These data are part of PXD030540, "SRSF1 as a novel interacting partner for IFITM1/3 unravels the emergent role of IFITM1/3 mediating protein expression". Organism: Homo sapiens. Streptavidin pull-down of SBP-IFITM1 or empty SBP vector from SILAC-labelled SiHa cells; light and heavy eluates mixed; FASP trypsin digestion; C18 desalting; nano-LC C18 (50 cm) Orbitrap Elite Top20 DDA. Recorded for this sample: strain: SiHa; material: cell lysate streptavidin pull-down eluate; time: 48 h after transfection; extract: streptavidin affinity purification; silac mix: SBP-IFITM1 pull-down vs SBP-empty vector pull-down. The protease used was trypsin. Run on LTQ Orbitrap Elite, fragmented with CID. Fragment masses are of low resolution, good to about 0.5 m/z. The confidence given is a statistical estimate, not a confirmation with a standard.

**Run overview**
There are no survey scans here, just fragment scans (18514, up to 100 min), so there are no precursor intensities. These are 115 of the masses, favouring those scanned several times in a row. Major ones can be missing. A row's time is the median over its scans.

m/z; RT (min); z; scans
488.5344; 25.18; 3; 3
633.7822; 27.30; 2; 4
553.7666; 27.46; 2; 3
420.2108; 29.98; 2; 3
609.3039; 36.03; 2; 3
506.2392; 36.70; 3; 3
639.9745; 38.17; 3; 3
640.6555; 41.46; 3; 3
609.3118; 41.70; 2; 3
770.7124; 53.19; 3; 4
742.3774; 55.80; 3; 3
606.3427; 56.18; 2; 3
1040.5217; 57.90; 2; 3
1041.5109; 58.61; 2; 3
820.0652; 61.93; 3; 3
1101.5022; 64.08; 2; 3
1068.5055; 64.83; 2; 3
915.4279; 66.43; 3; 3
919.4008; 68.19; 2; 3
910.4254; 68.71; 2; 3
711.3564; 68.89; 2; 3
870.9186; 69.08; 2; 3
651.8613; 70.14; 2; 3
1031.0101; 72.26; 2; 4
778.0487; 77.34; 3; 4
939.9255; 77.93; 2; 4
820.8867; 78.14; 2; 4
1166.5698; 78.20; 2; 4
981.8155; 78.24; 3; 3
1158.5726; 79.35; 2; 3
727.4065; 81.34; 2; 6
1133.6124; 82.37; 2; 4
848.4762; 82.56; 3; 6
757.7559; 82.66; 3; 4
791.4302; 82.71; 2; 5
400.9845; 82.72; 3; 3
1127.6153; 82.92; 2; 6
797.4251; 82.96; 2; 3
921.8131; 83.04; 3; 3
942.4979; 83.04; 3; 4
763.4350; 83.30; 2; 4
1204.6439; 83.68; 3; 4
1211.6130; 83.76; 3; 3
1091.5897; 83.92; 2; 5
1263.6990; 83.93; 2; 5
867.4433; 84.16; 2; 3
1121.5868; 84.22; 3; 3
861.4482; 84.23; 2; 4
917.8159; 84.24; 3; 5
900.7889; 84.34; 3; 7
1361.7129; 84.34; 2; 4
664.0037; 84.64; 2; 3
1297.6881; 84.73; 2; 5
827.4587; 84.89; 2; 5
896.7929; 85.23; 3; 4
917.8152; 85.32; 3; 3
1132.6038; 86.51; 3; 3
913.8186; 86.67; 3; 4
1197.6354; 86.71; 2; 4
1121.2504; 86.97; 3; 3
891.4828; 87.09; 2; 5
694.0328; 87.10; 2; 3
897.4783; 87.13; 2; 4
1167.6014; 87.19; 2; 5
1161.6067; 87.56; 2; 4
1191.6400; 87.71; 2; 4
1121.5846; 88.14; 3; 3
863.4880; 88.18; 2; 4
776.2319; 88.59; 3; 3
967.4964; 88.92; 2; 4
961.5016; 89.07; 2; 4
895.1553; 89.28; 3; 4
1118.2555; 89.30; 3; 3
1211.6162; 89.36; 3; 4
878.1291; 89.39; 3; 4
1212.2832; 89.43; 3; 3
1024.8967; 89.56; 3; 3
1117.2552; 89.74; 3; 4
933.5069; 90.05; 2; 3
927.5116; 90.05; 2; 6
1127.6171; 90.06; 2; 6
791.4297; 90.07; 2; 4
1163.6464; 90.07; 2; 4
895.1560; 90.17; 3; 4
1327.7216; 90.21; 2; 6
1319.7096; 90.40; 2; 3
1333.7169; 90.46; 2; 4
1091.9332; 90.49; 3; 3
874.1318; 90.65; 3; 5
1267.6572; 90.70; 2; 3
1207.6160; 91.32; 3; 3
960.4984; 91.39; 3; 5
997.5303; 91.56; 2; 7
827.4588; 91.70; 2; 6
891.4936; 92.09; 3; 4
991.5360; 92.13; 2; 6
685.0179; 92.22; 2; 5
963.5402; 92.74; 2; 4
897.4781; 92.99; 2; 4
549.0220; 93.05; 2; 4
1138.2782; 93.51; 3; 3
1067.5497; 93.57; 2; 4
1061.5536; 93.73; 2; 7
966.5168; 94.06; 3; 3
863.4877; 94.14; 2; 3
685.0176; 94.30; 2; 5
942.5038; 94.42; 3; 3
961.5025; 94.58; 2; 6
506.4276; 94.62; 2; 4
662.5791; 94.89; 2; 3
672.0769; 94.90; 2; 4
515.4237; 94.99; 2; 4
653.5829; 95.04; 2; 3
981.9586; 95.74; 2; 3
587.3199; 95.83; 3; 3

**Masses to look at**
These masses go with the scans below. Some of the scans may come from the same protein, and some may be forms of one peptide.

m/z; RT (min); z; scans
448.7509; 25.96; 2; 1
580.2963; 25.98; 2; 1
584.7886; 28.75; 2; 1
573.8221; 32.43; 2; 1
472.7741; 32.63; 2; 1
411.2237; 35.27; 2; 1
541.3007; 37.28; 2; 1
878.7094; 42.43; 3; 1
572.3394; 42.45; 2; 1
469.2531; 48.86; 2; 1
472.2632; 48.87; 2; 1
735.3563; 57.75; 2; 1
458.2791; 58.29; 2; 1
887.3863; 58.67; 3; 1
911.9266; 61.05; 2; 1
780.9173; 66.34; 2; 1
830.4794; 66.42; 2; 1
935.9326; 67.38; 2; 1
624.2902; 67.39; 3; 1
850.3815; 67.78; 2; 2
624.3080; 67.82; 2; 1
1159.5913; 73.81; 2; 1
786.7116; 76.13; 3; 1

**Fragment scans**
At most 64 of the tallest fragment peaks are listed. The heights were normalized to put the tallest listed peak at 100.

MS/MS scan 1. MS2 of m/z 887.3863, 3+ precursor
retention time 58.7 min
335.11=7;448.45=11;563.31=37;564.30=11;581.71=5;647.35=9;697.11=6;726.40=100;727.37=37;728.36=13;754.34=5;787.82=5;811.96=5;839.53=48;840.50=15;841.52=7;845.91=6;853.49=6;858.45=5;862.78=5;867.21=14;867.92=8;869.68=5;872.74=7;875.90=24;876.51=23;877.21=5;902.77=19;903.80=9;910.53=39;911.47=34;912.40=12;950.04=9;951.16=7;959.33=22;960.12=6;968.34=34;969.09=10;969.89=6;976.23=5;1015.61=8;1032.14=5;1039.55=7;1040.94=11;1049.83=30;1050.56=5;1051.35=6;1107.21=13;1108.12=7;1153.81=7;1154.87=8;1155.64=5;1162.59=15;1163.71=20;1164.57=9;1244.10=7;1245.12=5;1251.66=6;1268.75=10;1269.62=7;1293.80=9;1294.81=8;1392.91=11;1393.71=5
Top candidate: not identified

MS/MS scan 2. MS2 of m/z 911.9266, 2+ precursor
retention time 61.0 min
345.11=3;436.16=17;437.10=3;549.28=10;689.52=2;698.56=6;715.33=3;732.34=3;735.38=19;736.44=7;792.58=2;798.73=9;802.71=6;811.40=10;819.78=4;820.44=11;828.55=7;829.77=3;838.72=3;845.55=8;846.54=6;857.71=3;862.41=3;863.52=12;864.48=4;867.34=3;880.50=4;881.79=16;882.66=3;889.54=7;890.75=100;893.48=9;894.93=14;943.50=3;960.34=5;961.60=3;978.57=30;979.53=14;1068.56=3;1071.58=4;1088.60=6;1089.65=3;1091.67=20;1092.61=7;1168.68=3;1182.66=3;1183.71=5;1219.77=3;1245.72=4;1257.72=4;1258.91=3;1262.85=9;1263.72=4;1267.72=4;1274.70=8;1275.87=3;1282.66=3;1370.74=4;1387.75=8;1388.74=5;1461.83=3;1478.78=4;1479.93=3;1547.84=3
Top candidate: ALC[Carbamidomethyl]SEK[Carbamyl]LDQWLC[Carbamidomethyl]EK
Confidence: 0.90
Not ruled out: n/a
Source protein: Alpha-lactalbumin (LALBA, P00711, Bos taurus), a common contaminant
Peaks accounted for:
- 436.16: y(3)
- 549.28: y(4)
- 735.38: y(5)
- 863.52: y(6)
- 978.57: y(7)
- 1091.67: y(8)
- 1262.85: y(9)
- 1478.78: y(11)
- 732.34: b(6)
- 845.55: b(7)
- 1088.60: b(9)
- 1274.70: b(10)
- 1387.75: b(11)
- 1547.84: b(12)
- 961.60: y(7)-NH3
- 1245.72: y(9)-NH3
- 1461.83: y(11)-NH3
- 715.33: b(6)-NH3
- 828.55: b(7)-NH3
- 943.50: b(8)-NH3
- 1071.58: b(9)-NH3
- 1257.72: b(10)-NH3
- 1370.74: b(11)-NH3
- 437.10: y(3) isotope
- 736.44: y(5) isotope
- 864.48: y(6) isotope
- 979.53: y(7) isotope
- 1089.65: b(9) isotope
- 1092.61: y(8) isotope
- 1258.91: b(10)-NH3 isotope
- 1263.72: y(9) isotope
- 1275.87: b(10) isotope
- 1388.74: b(11) isotope
- 1479.93: y(11) isotope

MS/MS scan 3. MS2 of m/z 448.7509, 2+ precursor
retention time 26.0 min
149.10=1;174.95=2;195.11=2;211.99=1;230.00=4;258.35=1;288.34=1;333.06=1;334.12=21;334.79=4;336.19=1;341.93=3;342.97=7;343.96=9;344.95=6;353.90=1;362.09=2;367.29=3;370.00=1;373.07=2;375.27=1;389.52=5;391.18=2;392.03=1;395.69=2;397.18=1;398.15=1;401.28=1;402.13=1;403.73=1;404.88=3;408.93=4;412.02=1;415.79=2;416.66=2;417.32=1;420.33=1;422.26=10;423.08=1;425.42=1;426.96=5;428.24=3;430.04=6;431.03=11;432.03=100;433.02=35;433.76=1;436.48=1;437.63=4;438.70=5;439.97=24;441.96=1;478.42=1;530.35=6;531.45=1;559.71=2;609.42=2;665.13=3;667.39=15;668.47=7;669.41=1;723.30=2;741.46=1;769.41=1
Top candidate: TQHEILR
Confidence: 0.85
Not ruled out: GATPLPQGR (confidence 0.10)
The evidence is split between these peptides.
Peaks accounted for, assuming the first:
- 530.35: y(4)
- 667.39: y(5)
- 334.12: y(5)^2+
- 230.00: b(2)
- 367.29: b(3)
- 439.97: precursor-H2O^2+
- 531.45: y(4) isotope
- 668.47: y(5) isotope

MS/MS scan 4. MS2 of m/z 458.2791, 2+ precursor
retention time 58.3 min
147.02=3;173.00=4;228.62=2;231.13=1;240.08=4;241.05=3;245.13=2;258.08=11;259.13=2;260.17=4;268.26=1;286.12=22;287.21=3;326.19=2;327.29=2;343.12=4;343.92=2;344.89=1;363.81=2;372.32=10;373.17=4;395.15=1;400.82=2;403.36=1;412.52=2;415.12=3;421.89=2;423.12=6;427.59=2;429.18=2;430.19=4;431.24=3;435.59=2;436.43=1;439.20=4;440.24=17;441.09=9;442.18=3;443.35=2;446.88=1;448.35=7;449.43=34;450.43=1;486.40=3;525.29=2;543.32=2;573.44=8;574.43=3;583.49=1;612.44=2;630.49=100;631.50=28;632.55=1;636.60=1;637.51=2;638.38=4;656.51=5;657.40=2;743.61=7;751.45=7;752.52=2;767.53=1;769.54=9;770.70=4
Top candidate: EVGEKILK
Confidence: 0.75
Not ruled out: DLDKALLK (confidence 0.20)
The evidence is split between these peptides.
Source protein: RAB7A-interacting MON1-CCZ1 complex subunit 1 (RIMOC1, A6NDU8), if the peptide is right
Peaks accounted for, assuming the first:
- 147.02: y(1)
- 260.17: y(2)
- 630.49: y(5)
- 286.12: b(3)
- 415.12: b(4)
- 656.51: b(6)
- 638.38: b(6)-H2O
- 751.45: b(7)-H2O
- 258.08: a(3)
- 769.54: b(7) or y(7)-NH3
- 449.43: precursor-H2O^2+
- 631.50: y(5) isotope
- 657.40: b(6) isotope

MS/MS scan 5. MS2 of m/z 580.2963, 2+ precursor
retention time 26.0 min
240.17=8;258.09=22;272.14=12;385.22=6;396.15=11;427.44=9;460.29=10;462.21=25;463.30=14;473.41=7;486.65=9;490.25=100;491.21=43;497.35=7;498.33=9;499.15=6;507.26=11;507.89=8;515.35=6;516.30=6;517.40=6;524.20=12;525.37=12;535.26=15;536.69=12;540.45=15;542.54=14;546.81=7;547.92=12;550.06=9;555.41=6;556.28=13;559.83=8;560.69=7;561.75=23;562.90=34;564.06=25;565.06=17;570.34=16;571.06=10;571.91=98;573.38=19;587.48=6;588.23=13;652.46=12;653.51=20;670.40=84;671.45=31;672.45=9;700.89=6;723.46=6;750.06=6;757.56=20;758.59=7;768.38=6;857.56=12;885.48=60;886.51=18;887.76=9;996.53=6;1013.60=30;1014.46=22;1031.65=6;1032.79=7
Top candidate: YHIQQSQQK
Confidence: 0.90
Not ruled out: n/a
Source protein: Sorting nexin-31 (SNX31, Q8N9S9)
Peaks accounted for:
- 490.25: y(4)
- 542.54: b(4)
- 670.40: b(5)
- 757.56: b(6)
- 885.48: b(7)
- 1013.60: b(8)
- 385.22: y(3)-H2O
- 473.41: y(4)-NH3
- 396.15: b(3)-H2O
- 524.20: b(4)-H2O
- 652.46: b(5)-H2O
- 653.51: b(5)-NH3
- 491.21: y(4) isotope
- 671.45: b(5) isotope
- 758.59: b(6) isotope
- 886.51: b(7) isotope
- 1014.46: b(8) isotope

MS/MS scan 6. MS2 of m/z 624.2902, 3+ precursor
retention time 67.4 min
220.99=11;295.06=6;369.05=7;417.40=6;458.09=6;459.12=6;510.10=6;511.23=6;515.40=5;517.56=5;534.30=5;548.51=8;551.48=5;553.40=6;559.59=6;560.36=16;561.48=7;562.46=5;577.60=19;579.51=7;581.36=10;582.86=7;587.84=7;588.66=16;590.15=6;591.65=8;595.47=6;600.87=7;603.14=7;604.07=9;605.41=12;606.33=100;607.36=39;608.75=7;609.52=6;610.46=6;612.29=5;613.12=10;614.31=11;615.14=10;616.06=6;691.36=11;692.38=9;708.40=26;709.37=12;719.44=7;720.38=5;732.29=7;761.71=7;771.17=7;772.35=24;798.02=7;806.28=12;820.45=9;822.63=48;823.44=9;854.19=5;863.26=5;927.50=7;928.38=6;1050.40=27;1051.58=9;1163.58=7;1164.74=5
Top candidate: FLDDDLTDDIMC[Carbamidomethyl]VK[Carbamyl]K
Confidence: 0.90
Not ruled out: n/a
Source protein: Alpha-lactalbumin (LALBA, P00711, Bos taurus), a common contaminant
Peaks accounted for:
- 417.40: y(3)
- 708.40: y(5)
- 806.28: y(13)^2+
- 606.33: b(5)
- 719.44: b(6)
- 820.45: b(7)
- 1050.40: b(9)
- 1163.58: b(10)
- 560.36: y(4)-NH3
- 561.48: y(4)-NH3 isotope
- 607.36: b(5) isotope
- 709.37: y(5) isotope
- 1164.74: b(10) isotope

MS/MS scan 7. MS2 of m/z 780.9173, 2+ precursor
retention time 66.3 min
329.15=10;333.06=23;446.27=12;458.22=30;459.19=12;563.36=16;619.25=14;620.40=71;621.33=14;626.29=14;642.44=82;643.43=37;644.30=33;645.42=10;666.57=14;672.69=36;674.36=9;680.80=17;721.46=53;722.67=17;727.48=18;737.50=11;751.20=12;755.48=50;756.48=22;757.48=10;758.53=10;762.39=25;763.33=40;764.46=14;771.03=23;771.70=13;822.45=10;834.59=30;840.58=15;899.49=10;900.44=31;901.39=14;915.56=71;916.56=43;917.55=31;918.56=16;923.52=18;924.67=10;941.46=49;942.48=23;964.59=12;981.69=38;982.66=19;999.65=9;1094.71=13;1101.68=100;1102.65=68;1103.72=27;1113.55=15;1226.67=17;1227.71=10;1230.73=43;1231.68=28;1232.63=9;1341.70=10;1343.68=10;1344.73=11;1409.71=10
Top candidate: DTSYLFITGPDVVK[Label:13C(6)]
Confidence: 0.99
Not ruled out: n/a
Source protein: Propionyl-CoA carboxylase beta chain, mitochondrial (PCCB, P05166)
Peaks accounted for:
- 563.36: y(5)
- 620.40: y(6)
- 721.46: y(7)
- 834.59: y(8)
- 981.69: y(9)
- 1094.71: y(10)
- 1344.73: y(12)
- 727.48: b(6)
- 840.58: b(7)
- 941.46: b(8)
- 964.59: y(9)-NH3
- 822.45: b(7)-H2O
- 923.52: b(8)-H2O
- 621.33: y(6) isotope
- 924.67: b(8)-H2O isotope
- 942.48: b(8) isotope
- 982.66: y(9) isotope

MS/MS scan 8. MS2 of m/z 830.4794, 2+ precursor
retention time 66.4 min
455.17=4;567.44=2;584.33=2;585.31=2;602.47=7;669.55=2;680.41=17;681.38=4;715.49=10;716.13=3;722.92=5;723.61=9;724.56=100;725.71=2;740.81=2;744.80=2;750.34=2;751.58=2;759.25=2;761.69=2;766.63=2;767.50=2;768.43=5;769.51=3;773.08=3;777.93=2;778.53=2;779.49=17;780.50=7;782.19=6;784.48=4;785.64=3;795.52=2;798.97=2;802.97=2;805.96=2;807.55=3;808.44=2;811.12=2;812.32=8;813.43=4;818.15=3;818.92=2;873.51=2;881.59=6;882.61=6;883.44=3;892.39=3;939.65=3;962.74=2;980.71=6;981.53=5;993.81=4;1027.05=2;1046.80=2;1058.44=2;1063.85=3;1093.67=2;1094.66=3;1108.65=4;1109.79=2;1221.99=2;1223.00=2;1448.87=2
Top candidate: LVPELDTIVPLESTK[Label:13C(6)]
Confidence: 0.99
Not ruled out: n/a
Source protein: Propionyl-CoA carboxylase beta chain, mitochondrial (PCCB, P05166)
Peaks accounted for:
- 680.41: y(6)
- 779.49: y(7)
- 1108.65: y(10)
- 724.56: y(13)^2+
- 768.43: b(7)
- 881.59: b(8)
- 980.71: b(9)
- 715.49: y(13)-H2O^2+
- 750.34: b(7)-H2O
- 681.38: y(6) isotope
- 780.50: y(7) isotope
- 1109.79: y(10) isotope

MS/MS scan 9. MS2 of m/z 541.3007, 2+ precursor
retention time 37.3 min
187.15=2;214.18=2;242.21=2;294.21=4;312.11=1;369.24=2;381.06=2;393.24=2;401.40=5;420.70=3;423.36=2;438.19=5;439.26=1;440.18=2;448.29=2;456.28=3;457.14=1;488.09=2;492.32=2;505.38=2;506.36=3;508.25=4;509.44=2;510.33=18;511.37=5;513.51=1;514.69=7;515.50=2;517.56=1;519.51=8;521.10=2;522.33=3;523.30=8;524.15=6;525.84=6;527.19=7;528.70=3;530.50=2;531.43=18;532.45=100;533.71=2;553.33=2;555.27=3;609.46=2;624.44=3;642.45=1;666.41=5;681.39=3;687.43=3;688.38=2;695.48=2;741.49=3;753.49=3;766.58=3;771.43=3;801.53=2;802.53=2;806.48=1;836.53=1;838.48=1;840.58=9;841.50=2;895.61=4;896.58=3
Top candidate: QLSSGVSEIR[Label:13C(6)]
Confidence: 0.99
Not ruled out: n/a
Source protein: Heat shock protein beta-1 (HSPB1, P04792)
Peaks accounted for:
- 294.21: y(2)
- 423.36: y(3)
- 510.33: y(4)
- 666.41: y(6)
- 753.49: y(7)
- 840.58: y(8)
- 456.28: b(5)-NH3
- 555.27: b(6)-NH3
- 771.43: b(8)-NH3
- 532.45: precursor-H2O^2+
- 511.37: y(4) isotope
- 841.50: y(8) isotope

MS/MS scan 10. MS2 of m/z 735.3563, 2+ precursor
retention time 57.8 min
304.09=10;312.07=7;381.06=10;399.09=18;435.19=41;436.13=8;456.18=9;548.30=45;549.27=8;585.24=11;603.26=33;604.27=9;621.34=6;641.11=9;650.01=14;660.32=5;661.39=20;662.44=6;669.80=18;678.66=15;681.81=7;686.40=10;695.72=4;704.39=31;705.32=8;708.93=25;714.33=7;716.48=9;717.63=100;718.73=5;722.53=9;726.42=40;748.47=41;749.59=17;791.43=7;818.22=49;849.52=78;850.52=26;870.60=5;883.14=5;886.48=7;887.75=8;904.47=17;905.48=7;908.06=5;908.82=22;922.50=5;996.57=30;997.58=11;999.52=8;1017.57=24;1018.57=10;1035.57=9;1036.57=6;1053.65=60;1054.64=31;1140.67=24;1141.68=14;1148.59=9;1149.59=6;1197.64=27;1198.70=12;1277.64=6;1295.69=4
Top candidate: SEAM[Oxidation]LAEAHPEIR
Confidence: 0.55
Not ruled out: n/a
Source protein: Cardiomyopathy-associated protein 5 (CMYA5, Q8N3K9), if the peptide is right
Peaks accounted for:
- 722.53: y(6)
- 922.50: y(8)
- 435.19: b(4)
- 548.30: b(5)
- 748.47: b(7)
- 1053.65: b(10)
- 1295.69: b(12)
- 904.47: y(8)-H2O
- 1017.57: y(9)-H2O
- 1277.64: b(12)-H2O
- 791.43: a(8)
- 1035.57: y(9) or b(10)-H2O
- 726.42: precursor-H2O^2+
- 436.13: b(4) isotope
- 549.27: b(5) isotope
- 749.59: b(7) isotope
- 1018.57: y(9)-H2O isotope
- 1054.64: b(10) isotope

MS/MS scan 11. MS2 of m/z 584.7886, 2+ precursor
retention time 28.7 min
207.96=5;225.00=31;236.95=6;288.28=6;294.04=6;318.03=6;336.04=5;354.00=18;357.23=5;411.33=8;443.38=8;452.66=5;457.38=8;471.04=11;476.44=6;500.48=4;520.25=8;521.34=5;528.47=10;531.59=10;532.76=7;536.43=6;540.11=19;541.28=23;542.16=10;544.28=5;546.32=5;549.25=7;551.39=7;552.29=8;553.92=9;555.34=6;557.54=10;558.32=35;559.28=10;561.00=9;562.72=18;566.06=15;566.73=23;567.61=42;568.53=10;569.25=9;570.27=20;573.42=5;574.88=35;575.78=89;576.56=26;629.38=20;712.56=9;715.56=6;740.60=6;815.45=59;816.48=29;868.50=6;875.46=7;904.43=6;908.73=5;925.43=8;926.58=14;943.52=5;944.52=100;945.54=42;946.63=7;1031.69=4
Top candidate: SHEGETAYIR[Label:13C(6)]
Confidence: 0.99
Not ruled out: n/a
Source protein: Serine/arginine-rich splicing factor 1 (SRSF1, Q07955)
Peaks accounted for:
- 294.04: y(2)
- 457.38: y(3)
- 528.47: y(4)
- 629.38: y(5)
- 815.45: y(7)
- 944.52: y(8)
- 541.28: y(9)^2+
- 225.00: b(2)
- 354.00: b(3)
- 411.33: b(4)
- 540.11: b(5)
- 875.46: b(8)
- 336.04: b(3)-H2O
- 575.78: precursor-H2O^2+
- 816.48: y(7) isotope
- 945.54: y(8) isotope

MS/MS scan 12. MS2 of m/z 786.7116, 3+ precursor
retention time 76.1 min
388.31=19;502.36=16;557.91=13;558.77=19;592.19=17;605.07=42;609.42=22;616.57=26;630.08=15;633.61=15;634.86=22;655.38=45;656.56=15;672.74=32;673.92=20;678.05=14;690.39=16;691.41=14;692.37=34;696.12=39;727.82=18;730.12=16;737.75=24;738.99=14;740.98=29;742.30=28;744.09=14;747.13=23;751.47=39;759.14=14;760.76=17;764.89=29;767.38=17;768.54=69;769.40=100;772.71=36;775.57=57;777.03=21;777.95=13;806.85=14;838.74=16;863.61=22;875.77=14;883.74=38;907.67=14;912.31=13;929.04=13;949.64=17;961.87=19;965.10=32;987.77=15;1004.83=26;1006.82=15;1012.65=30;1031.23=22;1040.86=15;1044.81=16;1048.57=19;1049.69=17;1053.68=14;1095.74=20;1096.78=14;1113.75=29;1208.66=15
Top candidate: SDLEM[Oxidation]QYETLQEELMALK[Carbamyl]K
Confidence: 0.40
Not ruled out: n/a
Source protein: Keratin, type I cytoskeletal 9 (KRT9, P35527) (or a close relative), a common contaminant, if the peptide is right
Peaks accounted for:
- 633.61: y(5)
- 875.77: y(7)
- 1004.83: y(8)
- 883.74: b(7)
- 1012.65: b(8)
- 1113.75: b(9)
- 678.05: b(11)^2+
- 863.61: b(14)^2+
- 616.57: y(5)-NH3
- 987.77: y(8)-NH3
- 605.07: b(10)-H2O^2+

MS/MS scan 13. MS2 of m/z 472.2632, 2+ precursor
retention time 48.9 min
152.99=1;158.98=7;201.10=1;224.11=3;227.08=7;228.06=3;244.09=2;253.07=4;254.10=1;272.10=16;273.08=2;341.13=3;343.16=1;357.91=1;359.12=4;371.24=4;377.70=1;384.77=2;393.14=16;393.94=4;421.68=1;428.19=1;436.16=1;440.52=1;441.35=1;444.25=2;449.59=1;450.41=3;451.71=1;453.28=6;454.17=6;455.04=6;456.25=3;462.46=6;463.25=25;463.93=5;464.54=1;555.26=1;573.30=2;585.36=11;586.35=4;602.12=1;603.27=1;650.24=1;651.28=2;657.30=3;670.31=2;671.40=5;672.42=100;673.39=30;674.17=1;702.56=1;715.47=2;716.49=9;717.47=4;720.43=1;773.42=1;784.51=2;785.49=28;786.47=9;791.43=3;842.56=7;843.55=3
Top candidate: TGISDVFAK[Label:13C(6)]
Confidence: 0.99
Not ruled out: n/a
Source protein: Nucleolin (NCL, P19338)
Peaks accounted for:
- 224.11: y(2)
- 371.24: y(3)
- 585.36: y(5)
- 672.42: y(6)
- 785.49: y(7)
- 393.14: y(7)^2+
- 842.56: y(8)
- 158.98: b(2)
- 272.10: b(3)
- 359.12: b(4)
- 791.43: b(8)
- 453.28: y(4)-NH3
- 341.13: b(4)-H2O
- 463.25: precursor-H2O^2+
- 586.35: y(5) isotope
- 673.39: y(6) isotope
- 786.47: y(7) isotope
- 843.55: y(8) isotope

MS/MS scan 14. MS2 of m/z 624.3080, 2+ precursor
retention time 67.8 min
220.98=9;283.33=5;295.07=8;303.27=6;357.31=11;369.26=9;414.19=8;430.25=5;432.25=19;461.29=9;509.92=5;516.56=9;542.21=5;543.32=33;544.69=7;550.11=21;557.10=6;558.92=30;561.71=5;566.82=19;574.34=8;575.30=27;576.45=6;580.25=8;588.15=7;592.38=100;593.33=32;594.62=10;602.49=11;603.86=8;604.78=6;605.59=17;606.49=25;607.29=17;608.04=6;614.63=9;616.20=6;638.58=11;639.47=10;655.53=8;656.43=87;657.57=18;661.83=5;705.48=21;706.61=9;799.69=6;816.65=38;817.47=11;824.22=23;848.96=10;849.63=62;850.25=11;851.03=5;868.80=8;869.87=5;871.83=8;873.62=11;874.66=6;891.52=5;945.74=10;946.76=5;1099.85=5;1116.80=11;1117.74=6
Top candidate: LDQWLC[Carbamidomethyl]EK[Carbamyl]L
Confidence: 0.90
Not ruled out: n/a
Source protein: Alpha-lactalbumin (LALBA, P00711, Bos taurus), a common contaminant
Peaks accounted for:
- 303.27: y(2)
- 432.25: y(3)
- 592.38: y(4)
- 705.48: y(5)
- 891.52: y(6)
- 357.31: b(3)
- 543.32: b(4)
- 656.43: b(5)
- 816.65: b(6)
- 574.34: y(4)-H2O
- 873.62: y(6)-H2O
- 558.92: b(8)^2+ or y(8)-H2O^2+
- 593.33: y(4) isotope
- 657.57: b(5) isotope
- 706.61: y(5) isotope
- 817.47: b(6) isotope
- 874.66: y(6)-H2O isotope

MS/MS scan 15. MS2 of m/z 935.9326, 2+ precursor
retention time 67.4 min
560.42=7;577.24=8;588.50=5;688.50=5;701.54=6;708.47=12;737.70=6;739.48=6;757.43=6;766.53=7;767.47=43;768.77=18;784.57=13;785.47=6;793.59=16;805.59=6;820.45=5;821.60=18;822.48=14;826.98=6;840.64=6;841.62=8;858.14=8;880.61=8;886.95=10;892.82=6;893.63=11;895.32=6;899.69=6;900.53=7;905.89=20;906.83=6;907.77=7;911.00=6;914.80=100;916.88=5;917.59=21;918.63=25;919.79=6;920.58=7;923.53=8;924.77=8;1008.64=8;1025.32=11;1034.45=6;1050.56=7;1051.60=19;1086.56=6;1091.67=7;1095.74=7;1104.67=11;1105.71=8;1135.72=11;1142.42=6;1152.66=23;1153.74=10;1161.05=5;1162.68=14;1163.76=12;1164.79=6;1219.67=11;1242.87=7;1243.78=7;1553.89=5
The same neutral mass as scan 6, at another charge and at about the same time. Recurring here: that scan's b(7), b(9) and y(5).
Top candidate: FLDDDLTDDIMC[Carbamidomethyl]VK[Carbamyl]K
Confidence: 0.80
Not ruled out: FLDDDLTDDIMC[Carbamidomethyl]VKK[Carbamyl] (confidence 0.05)
Positional isomers that this scan does not fully resolve.
Source protein: Alpha-lactalbumin (LALBA, P00711, Bos taurus), a common contaminant
Peaks accounted for, assuming the first:
- 708.47: y(5)
- 821.60: y(6)
- 1051.60: y(8)
- 1152.66: y(9)
- 820.45: b(7)
- 1050.56: b(9)
- 1553.89: b(13)
- 560.42: y(4)-NH3
- 918.63: y(7)-H2O
- 701.54: b(6)-H2O
- 919.79: y(7)-H2O isotope
- 1153.74: y(9) isotope

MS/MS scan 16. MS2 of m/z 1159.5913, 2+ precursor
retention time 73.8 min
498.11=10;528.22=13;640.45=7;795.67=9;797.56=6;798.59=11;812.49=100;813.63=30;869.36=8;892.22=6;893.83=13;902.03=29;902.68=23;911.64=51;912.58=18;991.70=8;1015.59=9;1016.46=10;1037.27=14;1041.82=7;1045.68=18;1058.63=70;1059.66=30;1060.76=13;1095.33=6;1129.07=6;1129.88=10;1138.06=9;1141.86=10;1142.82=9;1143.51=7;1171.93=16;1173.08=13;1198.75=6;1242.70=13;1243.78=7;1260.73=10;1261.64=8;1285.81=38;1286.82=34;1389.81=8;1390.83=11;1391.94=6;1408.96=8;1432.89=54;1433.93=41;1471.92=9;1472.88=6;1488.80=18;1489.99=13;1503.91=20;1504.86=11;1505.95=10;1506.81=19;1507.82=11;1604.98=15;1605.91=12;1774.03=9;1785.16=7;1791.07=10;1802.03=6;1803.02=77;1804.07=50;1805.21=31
Top candidate: VEGTEPTTAFNLFVGNLNFNK[Label:13C(6)]
Confidence: 0.99
Not ruled out: n/a
Source protein: Nucleolin (NCL, P19338)
Peaks accounted for:
- 812.49: y(7)
- 911.64: y(8)
- 1058.63: y(9)
- 1171.93: y(10)
- 1285.81: y(11)
- 1432.89: y(12)
- 1503.91: y(13)
- 1604.98: y(14)
- 1803.02: y(16)
- 902.03: y(16)^2+
- 1045.68: y(19)^2+
- 1260.73: b(12)
- 1506.81: b(14)
- 1791.07: b(17)
- 1785.16: y(16)-H2O
- 797.56: b(8)-H2O
- 1015.59: b(10)-H2O
- 1242.70: b(12)-H2O
- 1389.81: b(13)-H2O
- 1390.83: b(13)-NH3
- 1488.80: b(14)-H2O
- 1774.03: b(17)-NH3
- 813.63: y(7) isotope
- 912.58: y(8) isotope
- 1059.66: y(9) isotope
- 1173.08: y(10) isotope
- 1261.64: b(12) isotope
- 1286.82: y(11) isotope
- 1391.94: b(13)-NH3 isotope
- 1433.93: y(12) isotope
- 1489.99: b(14)-H2O isotope
- 1504.86: y(13) isotope
- 1507.82: b(14) isotope
- 1605.91: y(14) isotope
- 1804.07: y(16) isotope

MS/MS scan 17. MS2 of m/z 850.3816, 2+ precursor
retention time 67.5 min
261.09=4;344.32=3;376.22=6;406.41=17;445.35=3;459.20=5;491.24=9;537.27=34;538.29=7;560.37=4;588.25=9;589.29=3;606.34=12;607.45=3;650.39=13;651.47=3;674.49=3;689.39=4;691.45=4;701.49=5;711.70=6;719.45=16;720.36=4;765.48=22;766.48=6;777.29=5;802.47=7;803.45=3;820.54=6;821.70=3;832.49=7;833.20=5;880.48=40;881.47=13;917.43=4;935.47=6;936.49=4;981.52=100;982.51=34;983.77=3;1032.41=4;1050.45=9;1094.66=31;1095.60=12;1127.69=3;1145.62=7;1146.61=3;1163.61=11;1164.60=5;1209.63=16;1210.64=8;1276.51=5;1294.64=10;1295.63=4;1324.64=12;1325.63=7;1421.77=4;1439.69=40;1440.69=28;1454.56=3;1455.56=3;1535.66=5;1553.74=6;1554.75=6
Compared with scan 6, the neutral mass is about 171.10 Da lighter. Recurring here: that scan's b(5), b(6), b(7), b(9) and b(10). Moved by the same mass: that scan's y(5) to 537.27 (y(4) here).
Top candidate: FLDDDLTDDIMC[Carbamidomethyl]VK
Confidence: 0.99
Not ruled out: n/a
Source protein: Alpha-lactalbumin (LALBA, P00711, Bos taurus), a common contaminant
Peaks accounted for:
- 406.41: y(3)
- 537.27: y(4)
- 650.39: y(5)
- 765.48: y(6)
- 880.48: y(7)
- 981.52: y(8)
- 1094.66: y(9)
- 1209.63: y(10)
- 1324.64: y(11)
- 1439.69: y(12)
- 376.22: b(3)
- 491.24: b(4)
- 606.34: b(5)
- 719.45: b(6)
- 820.54: b(7)
- 935.47: b(8)
- 1050.45: b(9)
- 1163.61: b(10)
- 1294.64: b(11)
- 1454.56: b(12)
- 1553.74: b(13)
- 1421.77: y(12)-H2O
- 588.25: b(5)-H2O
- 701.49: b(6)-H2O
- 802.47: b(7)-H2O
- 917.43: b(8)-H2O
- 1032.41: b(9)-H2O
- 1145.62: b(10)-H2O
- 691.45: a(6)
- 538.29: y(4) isotope
- 607.45: b(5) isotope
- 651.47: y(5) isotope
- 766.48: y(6) isotope
- 821.70: b(7) isotope
- 881.47: y(7) isotope
- 936.49: b(8) isotope
- 982.51: y(8) isotope
- 1095.60: y(9) isotope
- 1164.60: b(10) isotope
- 1210.64: y(10) isotope
- 1295.63: b(11) isotope
- 1325.63: y(11) isotope
- 1440.69: y(12) isotope
- 1455.56: b(12) isotope
- 1554.75: b(13) isotope

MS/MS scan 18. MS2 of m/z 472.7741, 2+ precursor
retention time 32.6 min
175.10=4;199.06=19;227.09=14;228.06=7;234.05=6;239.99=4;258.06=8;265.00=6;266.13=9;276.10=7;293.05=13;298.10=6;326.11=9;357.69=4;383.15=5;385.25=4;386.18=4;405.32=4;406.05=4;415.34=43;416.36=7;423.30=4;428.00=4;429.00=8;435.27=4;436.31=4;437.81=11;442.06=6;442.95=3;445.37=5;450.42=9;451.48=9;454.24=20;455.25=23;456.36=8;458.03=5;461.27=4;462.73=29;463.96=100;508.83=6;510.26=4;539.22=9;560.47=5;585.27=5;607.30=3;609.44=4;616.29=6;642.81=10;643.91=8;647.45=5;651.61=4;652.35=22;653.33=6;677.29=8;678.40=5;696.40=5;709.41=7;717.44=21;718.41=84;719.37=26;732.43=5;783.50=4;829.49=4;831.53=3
Top candidate: ILQQLDSK
Confidence: 0.45
Not ruled out: n/a
Source protein: Receptor-type tyrosine-protein phosphatase beta (PTPRB, P23467), if the peptide is right
Peaks accounted for:
- 234.05: y(2)
- 718.41: y(6)
- 831.53: y(7)
- 227.09: b(2)
- 199.06: a(2)
- 463.96: precursor-H2O^2+
- 719.37: y(6) isotope

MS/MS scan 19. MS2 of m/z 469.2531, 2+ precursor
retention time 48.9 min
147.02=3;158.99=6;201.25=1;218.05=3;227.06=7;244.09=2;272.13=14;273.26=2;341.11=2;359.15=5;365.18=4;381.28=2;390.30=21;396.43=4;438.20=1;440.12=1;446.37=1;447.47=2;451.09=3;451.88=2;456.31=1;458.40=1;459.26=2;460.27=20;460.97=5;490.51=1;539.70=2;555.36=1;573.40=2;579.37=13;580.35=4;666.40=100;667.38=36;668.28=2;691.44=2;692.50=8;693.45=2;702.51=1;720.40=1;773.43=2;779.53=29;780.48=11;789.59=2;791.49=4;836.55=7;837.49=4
Against scan 13, this peptide measures about 6.02 Da lighter. The peaks in common include that scan's b(2), b(3), b(4) and b(8). Moved by the same mass: scan 13's y(2) to 218.05, y(3) to 365.18, y(5) to 579.37, y(6) to 666.40, y(7) to 779.53.
Top candidate: TGISDVFAK
Confidence: 0.99
Not ruled out: n/a
Source protein: Nucleolin (NCL, P19338)
Peaks accounted for:
- 147.02: y(1)
- 218.05: y(2)
- 365.18: y(3)
- 579.37: y(5)
- 666.40: y(6)
- 779.53: y(7)
- 390.30: y(7)^2+
- 836.55: y(8)
- 158.99: b(2)
- 272.13: b(3)
- 359.15: b(4)
- 573.40: b(6)
- 791.49: b(8)
- 341.11: b(4)-H2O
- 244.09: a(3)
- 460.27: precursor-H2O^2+
- 580.35: y(5) isotope
- 667.38: y(6) isotope
- 780.48: y(7) isotope
- 837.49: y(8) isotope

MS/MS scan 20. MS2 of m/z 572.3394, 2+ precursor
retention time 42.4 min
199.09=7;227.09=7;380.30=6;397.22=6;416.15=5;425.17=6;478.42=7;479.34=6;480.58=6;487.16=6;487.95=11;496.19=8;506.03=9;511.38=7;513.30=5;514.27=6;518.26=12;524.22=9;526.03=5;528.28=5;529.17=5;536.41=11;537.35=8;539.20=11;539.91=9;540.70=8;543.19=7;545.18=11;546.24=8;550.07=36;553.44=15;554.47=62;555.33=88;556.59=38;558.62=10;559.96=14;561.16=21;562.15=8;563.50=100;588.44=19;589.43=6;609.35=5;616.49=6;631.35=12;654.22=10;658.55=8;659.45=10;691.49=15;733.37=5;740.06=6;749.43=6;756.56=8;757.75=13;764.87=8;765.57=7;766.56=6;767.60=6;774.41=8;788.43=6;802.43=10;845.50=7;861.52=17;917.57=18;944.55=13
Top candidate: IIEEAPAPGIK[Label:13C(6)]
Confidence: 0.45
Not ruled out: n/a
Source protein: Methylcrotonoyl-CoA carboxylase subunit alpha, mitochondrial (MCCC1, Q96RQ3), if the peptide is right
Peaks accounted for:
- 588.44: y(6)
- 659.45: y(7)
- 788.43: y(8)
- 917.57: y(9)
- 227.09: b(2)
- 556.59: b(5)
- 199.09: a(2)
- 563.50: precursor-H2O^2+
- 589.43: y(6) isotope

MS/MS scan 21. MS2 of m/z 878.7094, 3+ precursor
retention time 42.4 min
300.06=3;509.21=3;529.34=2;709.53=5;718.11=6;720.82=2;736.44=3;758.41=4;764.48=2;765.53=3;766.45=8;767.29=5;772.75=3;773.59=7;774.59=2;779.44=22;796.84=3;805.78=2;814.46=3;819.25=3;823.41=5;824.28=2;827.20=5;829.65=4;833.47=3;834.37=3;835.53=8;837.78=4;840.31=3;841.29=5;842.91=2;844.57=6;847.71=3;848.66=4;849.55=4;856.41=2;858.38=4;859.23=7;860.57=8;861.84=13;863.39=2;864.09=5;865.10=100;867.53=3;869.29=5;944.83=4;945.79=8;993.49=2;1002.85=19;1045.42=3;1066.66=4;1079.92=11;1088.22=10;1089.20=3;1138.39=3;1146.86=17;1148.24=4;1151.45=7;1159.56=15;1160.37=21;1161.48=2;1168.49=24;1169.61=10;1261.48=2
Top candidate: IWC[Carbamidomethyl]K[Carbamyl]DDQNPHSSNIC[Carbamidomethyl]NISC[Carbamidomethyl]DK
Confidence: 0.80
Not ruled out: n/a
Source protein: Alpha-lactalbumin (LALBA, P00711, Bos taurus), a common contaminant, if the peptide is right
Peaks accounted for:
- 509.21: y(4)
- 736.44: y(6)
- 766.45: y(13)^2+
- 823.41: y(14)^2+
- 1002.85: y(17)^2+
- 1088.22: y(18)^2+
- 779.44: y(19)^3+
- 300.06: b(2)

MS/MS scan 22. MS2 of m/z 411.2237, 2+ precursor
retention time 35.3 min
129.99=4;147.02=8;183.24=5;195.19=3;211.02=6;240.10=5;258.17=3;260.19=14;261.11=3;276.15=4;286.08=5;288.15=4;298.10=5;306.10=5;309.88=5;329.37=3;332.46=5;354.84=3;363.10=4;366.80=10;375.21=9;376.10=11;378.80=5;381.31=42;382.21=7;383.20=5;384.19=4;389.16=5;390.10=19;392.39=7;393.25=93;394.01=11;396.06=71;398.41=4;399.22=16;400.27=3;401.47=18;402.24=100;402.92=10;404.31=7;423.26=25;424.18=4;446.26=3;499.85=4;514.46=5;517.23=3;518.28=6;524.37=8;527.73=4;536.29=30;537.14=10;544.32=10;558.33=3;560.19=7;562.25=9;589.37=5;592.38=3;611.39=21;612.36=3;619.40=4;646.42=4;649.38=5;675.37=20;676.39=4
Top candidate: DAVLFEK
Confidence: 0.90
Not ruled out: n/a
Source protein: Plasminogen-like protein B (PLGLB1, Q02325)
Peaks accounted for:
- 147.02: y(1)
- 276.15: y(2)
- 423.26: y(3)
- 536.29: y(4)
- 286.08: b(3)
- 399.22: b(4)
- 675.37: b(6)
- 381.31: b(4)-H2O
- 402.24: precursor-H2O^2+
- 382.21: b(4)-H2O isotope
- 400.27: b(4) isotope
- 424.18: y(3) isotope
- 537.14: y(4) isotope
- 676.39: b(6) isotope

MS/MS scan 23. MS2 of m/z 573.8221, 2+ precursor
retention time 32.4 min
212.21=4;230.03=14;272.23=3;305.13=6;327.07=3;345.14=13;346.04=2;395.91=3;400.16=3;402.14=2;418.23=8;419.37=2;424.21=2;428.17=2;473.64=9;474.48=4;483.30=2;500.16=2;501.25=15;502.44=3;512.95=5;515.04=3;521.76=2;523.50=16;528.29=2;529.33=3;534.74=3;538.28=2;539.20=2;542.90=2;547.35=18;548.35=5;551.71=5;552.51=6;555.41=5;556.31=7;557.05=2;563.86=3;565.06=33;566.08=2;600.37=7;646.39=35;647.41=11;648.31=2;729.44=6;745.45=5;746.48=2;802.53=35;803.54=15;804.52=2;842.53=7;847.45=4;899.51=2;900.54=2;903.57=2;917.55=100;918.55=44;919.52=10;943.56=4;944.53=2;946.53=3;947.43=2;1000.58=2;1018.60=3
Top candidate: TKDGVVEITGK
Confidence: 0.99
Not ruled out: n/a
Source protein: Heat shock protein beta-1 (HSPB1, P04792)
Peaks accounted for:
- 305.13: y(3)
- 418.23: y(4)
- 547.35: y(5)
- 646.39: y(6)
- 745.45: y(7)
- 802.53: y(8)
- 917.55: y(9)
- 523.50: y(10)^2+
- 230.03: b(2)
- 345.14: b(3)
- 402.14: b(4)
- 501.25: b(5)
- 600.37: b(6)
- 729.44: b(7)
- 842.53: b(8)
- 943.56: b(9)
- 1000.58: b(10)
- 529.33: y(5)-H2O
- 899.51: y(9)-H2O
- 212.21: b(2)-H2O
- 483.30: b(5)-H2O
- 565.06: precursor-H2O^2+
- 419.37: y(4) isotope
- 502.44: b(5) isotope
- 548.35: y(5) isotope
- 647.41: y(6) isotope
- 746.48: y(7) isotope
- 803.54: y(8) isotope
- 918.55: y(9) isotope
- 944.53: b(9) isotope

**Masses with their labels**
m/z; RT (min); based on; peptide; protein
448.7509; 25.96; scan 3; TQHEILR; -
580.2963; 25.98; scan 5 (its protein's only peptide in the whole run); YHIQQSQQK; SNX31 (rests on one peptide)
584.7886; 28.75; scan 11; SHEGETAYIR[Label:13C(6)]; SRSF1
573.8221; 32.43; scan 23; TKDGVVEITGK; HSPB1
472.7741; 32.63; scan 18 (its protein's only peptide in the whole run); ILQQLDSK (only a guess); PTPRB, if the peptide is right (rests on one peptide)
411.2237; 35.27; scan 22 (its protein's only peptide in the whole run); DAVLFEK; PLGLB1 (rests on one peptide)
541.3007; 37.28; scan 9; QLSSGVSEIR[Label:13C(6)]; HSPB1
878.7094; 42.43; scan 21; IWC[Carbamidomethyl]K[Carbamyl]DDQNPHSSNIC[Carbamidomethyl]NISC[Carbamidomethyl]DK (uncertain); LALBA of Bos taurus, a contaminant, if the peptide is right
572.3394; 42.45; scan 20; IIEEAPAPGIK[Label:13C(6)] (only a guess); MCCC1, if the peptide is right
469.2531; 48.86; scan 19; TGISDVFAK; NCL
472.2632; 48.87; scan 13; TGISDVFAK[Label:13C(6)]; NCL
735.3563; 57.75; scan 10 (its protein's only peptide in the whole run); SEAM[Oxidation]LAEAHPEIR (uncertain); CMYA5, if the peptide is right (rests on one peptide)
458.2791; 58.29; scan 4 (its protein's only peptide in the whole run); EVGEKILK (uncertain); RIMOC1, if the peptide is right (rests on one peptide)
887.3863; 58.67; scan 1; unassigned; -
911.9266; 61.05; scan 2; ALC[Carbamidomethyl]SEK[Carbamyl]LDQWLC[Carbamidomethyl]EK; LALBA of Bos taurus, a contaminant
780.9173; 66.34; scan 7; DTSYLFITGPDVVK[Label:13C(6)]; PCCB
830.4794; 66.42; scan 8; LVPELDTIVPLESTK[Label:13C(6)]; PCCB
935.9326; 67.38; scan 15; FLDDDLTDDIMC[Carbamidomethyl]VK[Carbamyl]K (site uncertain); LALBA of Bos taurus, a contaminant
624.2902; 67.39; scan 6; FLDDDLTDDIMC[Carbamidomethyl]VK[Carbamyl]K; LALBA of Bos taurus, a contaminant
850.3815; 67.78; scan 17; FLDDDLTDDIMC[Carbamidomethyl]VK; LALBA of Bos taurus, a contaminant
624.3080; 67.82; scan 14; LDQWLC[Carbamidomethyl]EK[Carbamyl]L; LALBA of Bos taurus, a contaminant
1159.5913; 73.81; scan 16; VEGTEPTTAFNLFVGNLNFNK[Label:13C(6)]; NCL
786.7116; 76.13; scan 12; SDLEM[Oxidation]QYETLQEELMALK[Carbamyl]K (only a guess); KRT9 (or a close relative), a contaminant, if the peptide is right

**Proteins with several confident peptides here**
- Scans 2, 6, 14, 15 and 17: 4 peptides of Alpha-lactalbumin (LALBA, P00711, Bos taurus), a common contaminant. These scans cover residues 99-113 and 128-142 of its 142 residues. Scan 21 may belong here too.
- Scans 7 and 8: 2 peptides of Propionyl-CoA carboxylase beta chain, mitochondrial (PCCB, P05166). These scans cover residues 219-232 and 298-312 of its 539 residues.
- Scans 9 and 23: 2 peptides of Heat shock protein beta-1 (HSPB1, P04792). These scans cover residues 80-89 and 113-123 of its 205 residues.
- Scans 13, 16 and 19: 2 peptides of Nucleolin (NCL, P19338). These scans cover residues 298-318 and 325-333 of its 710 residues.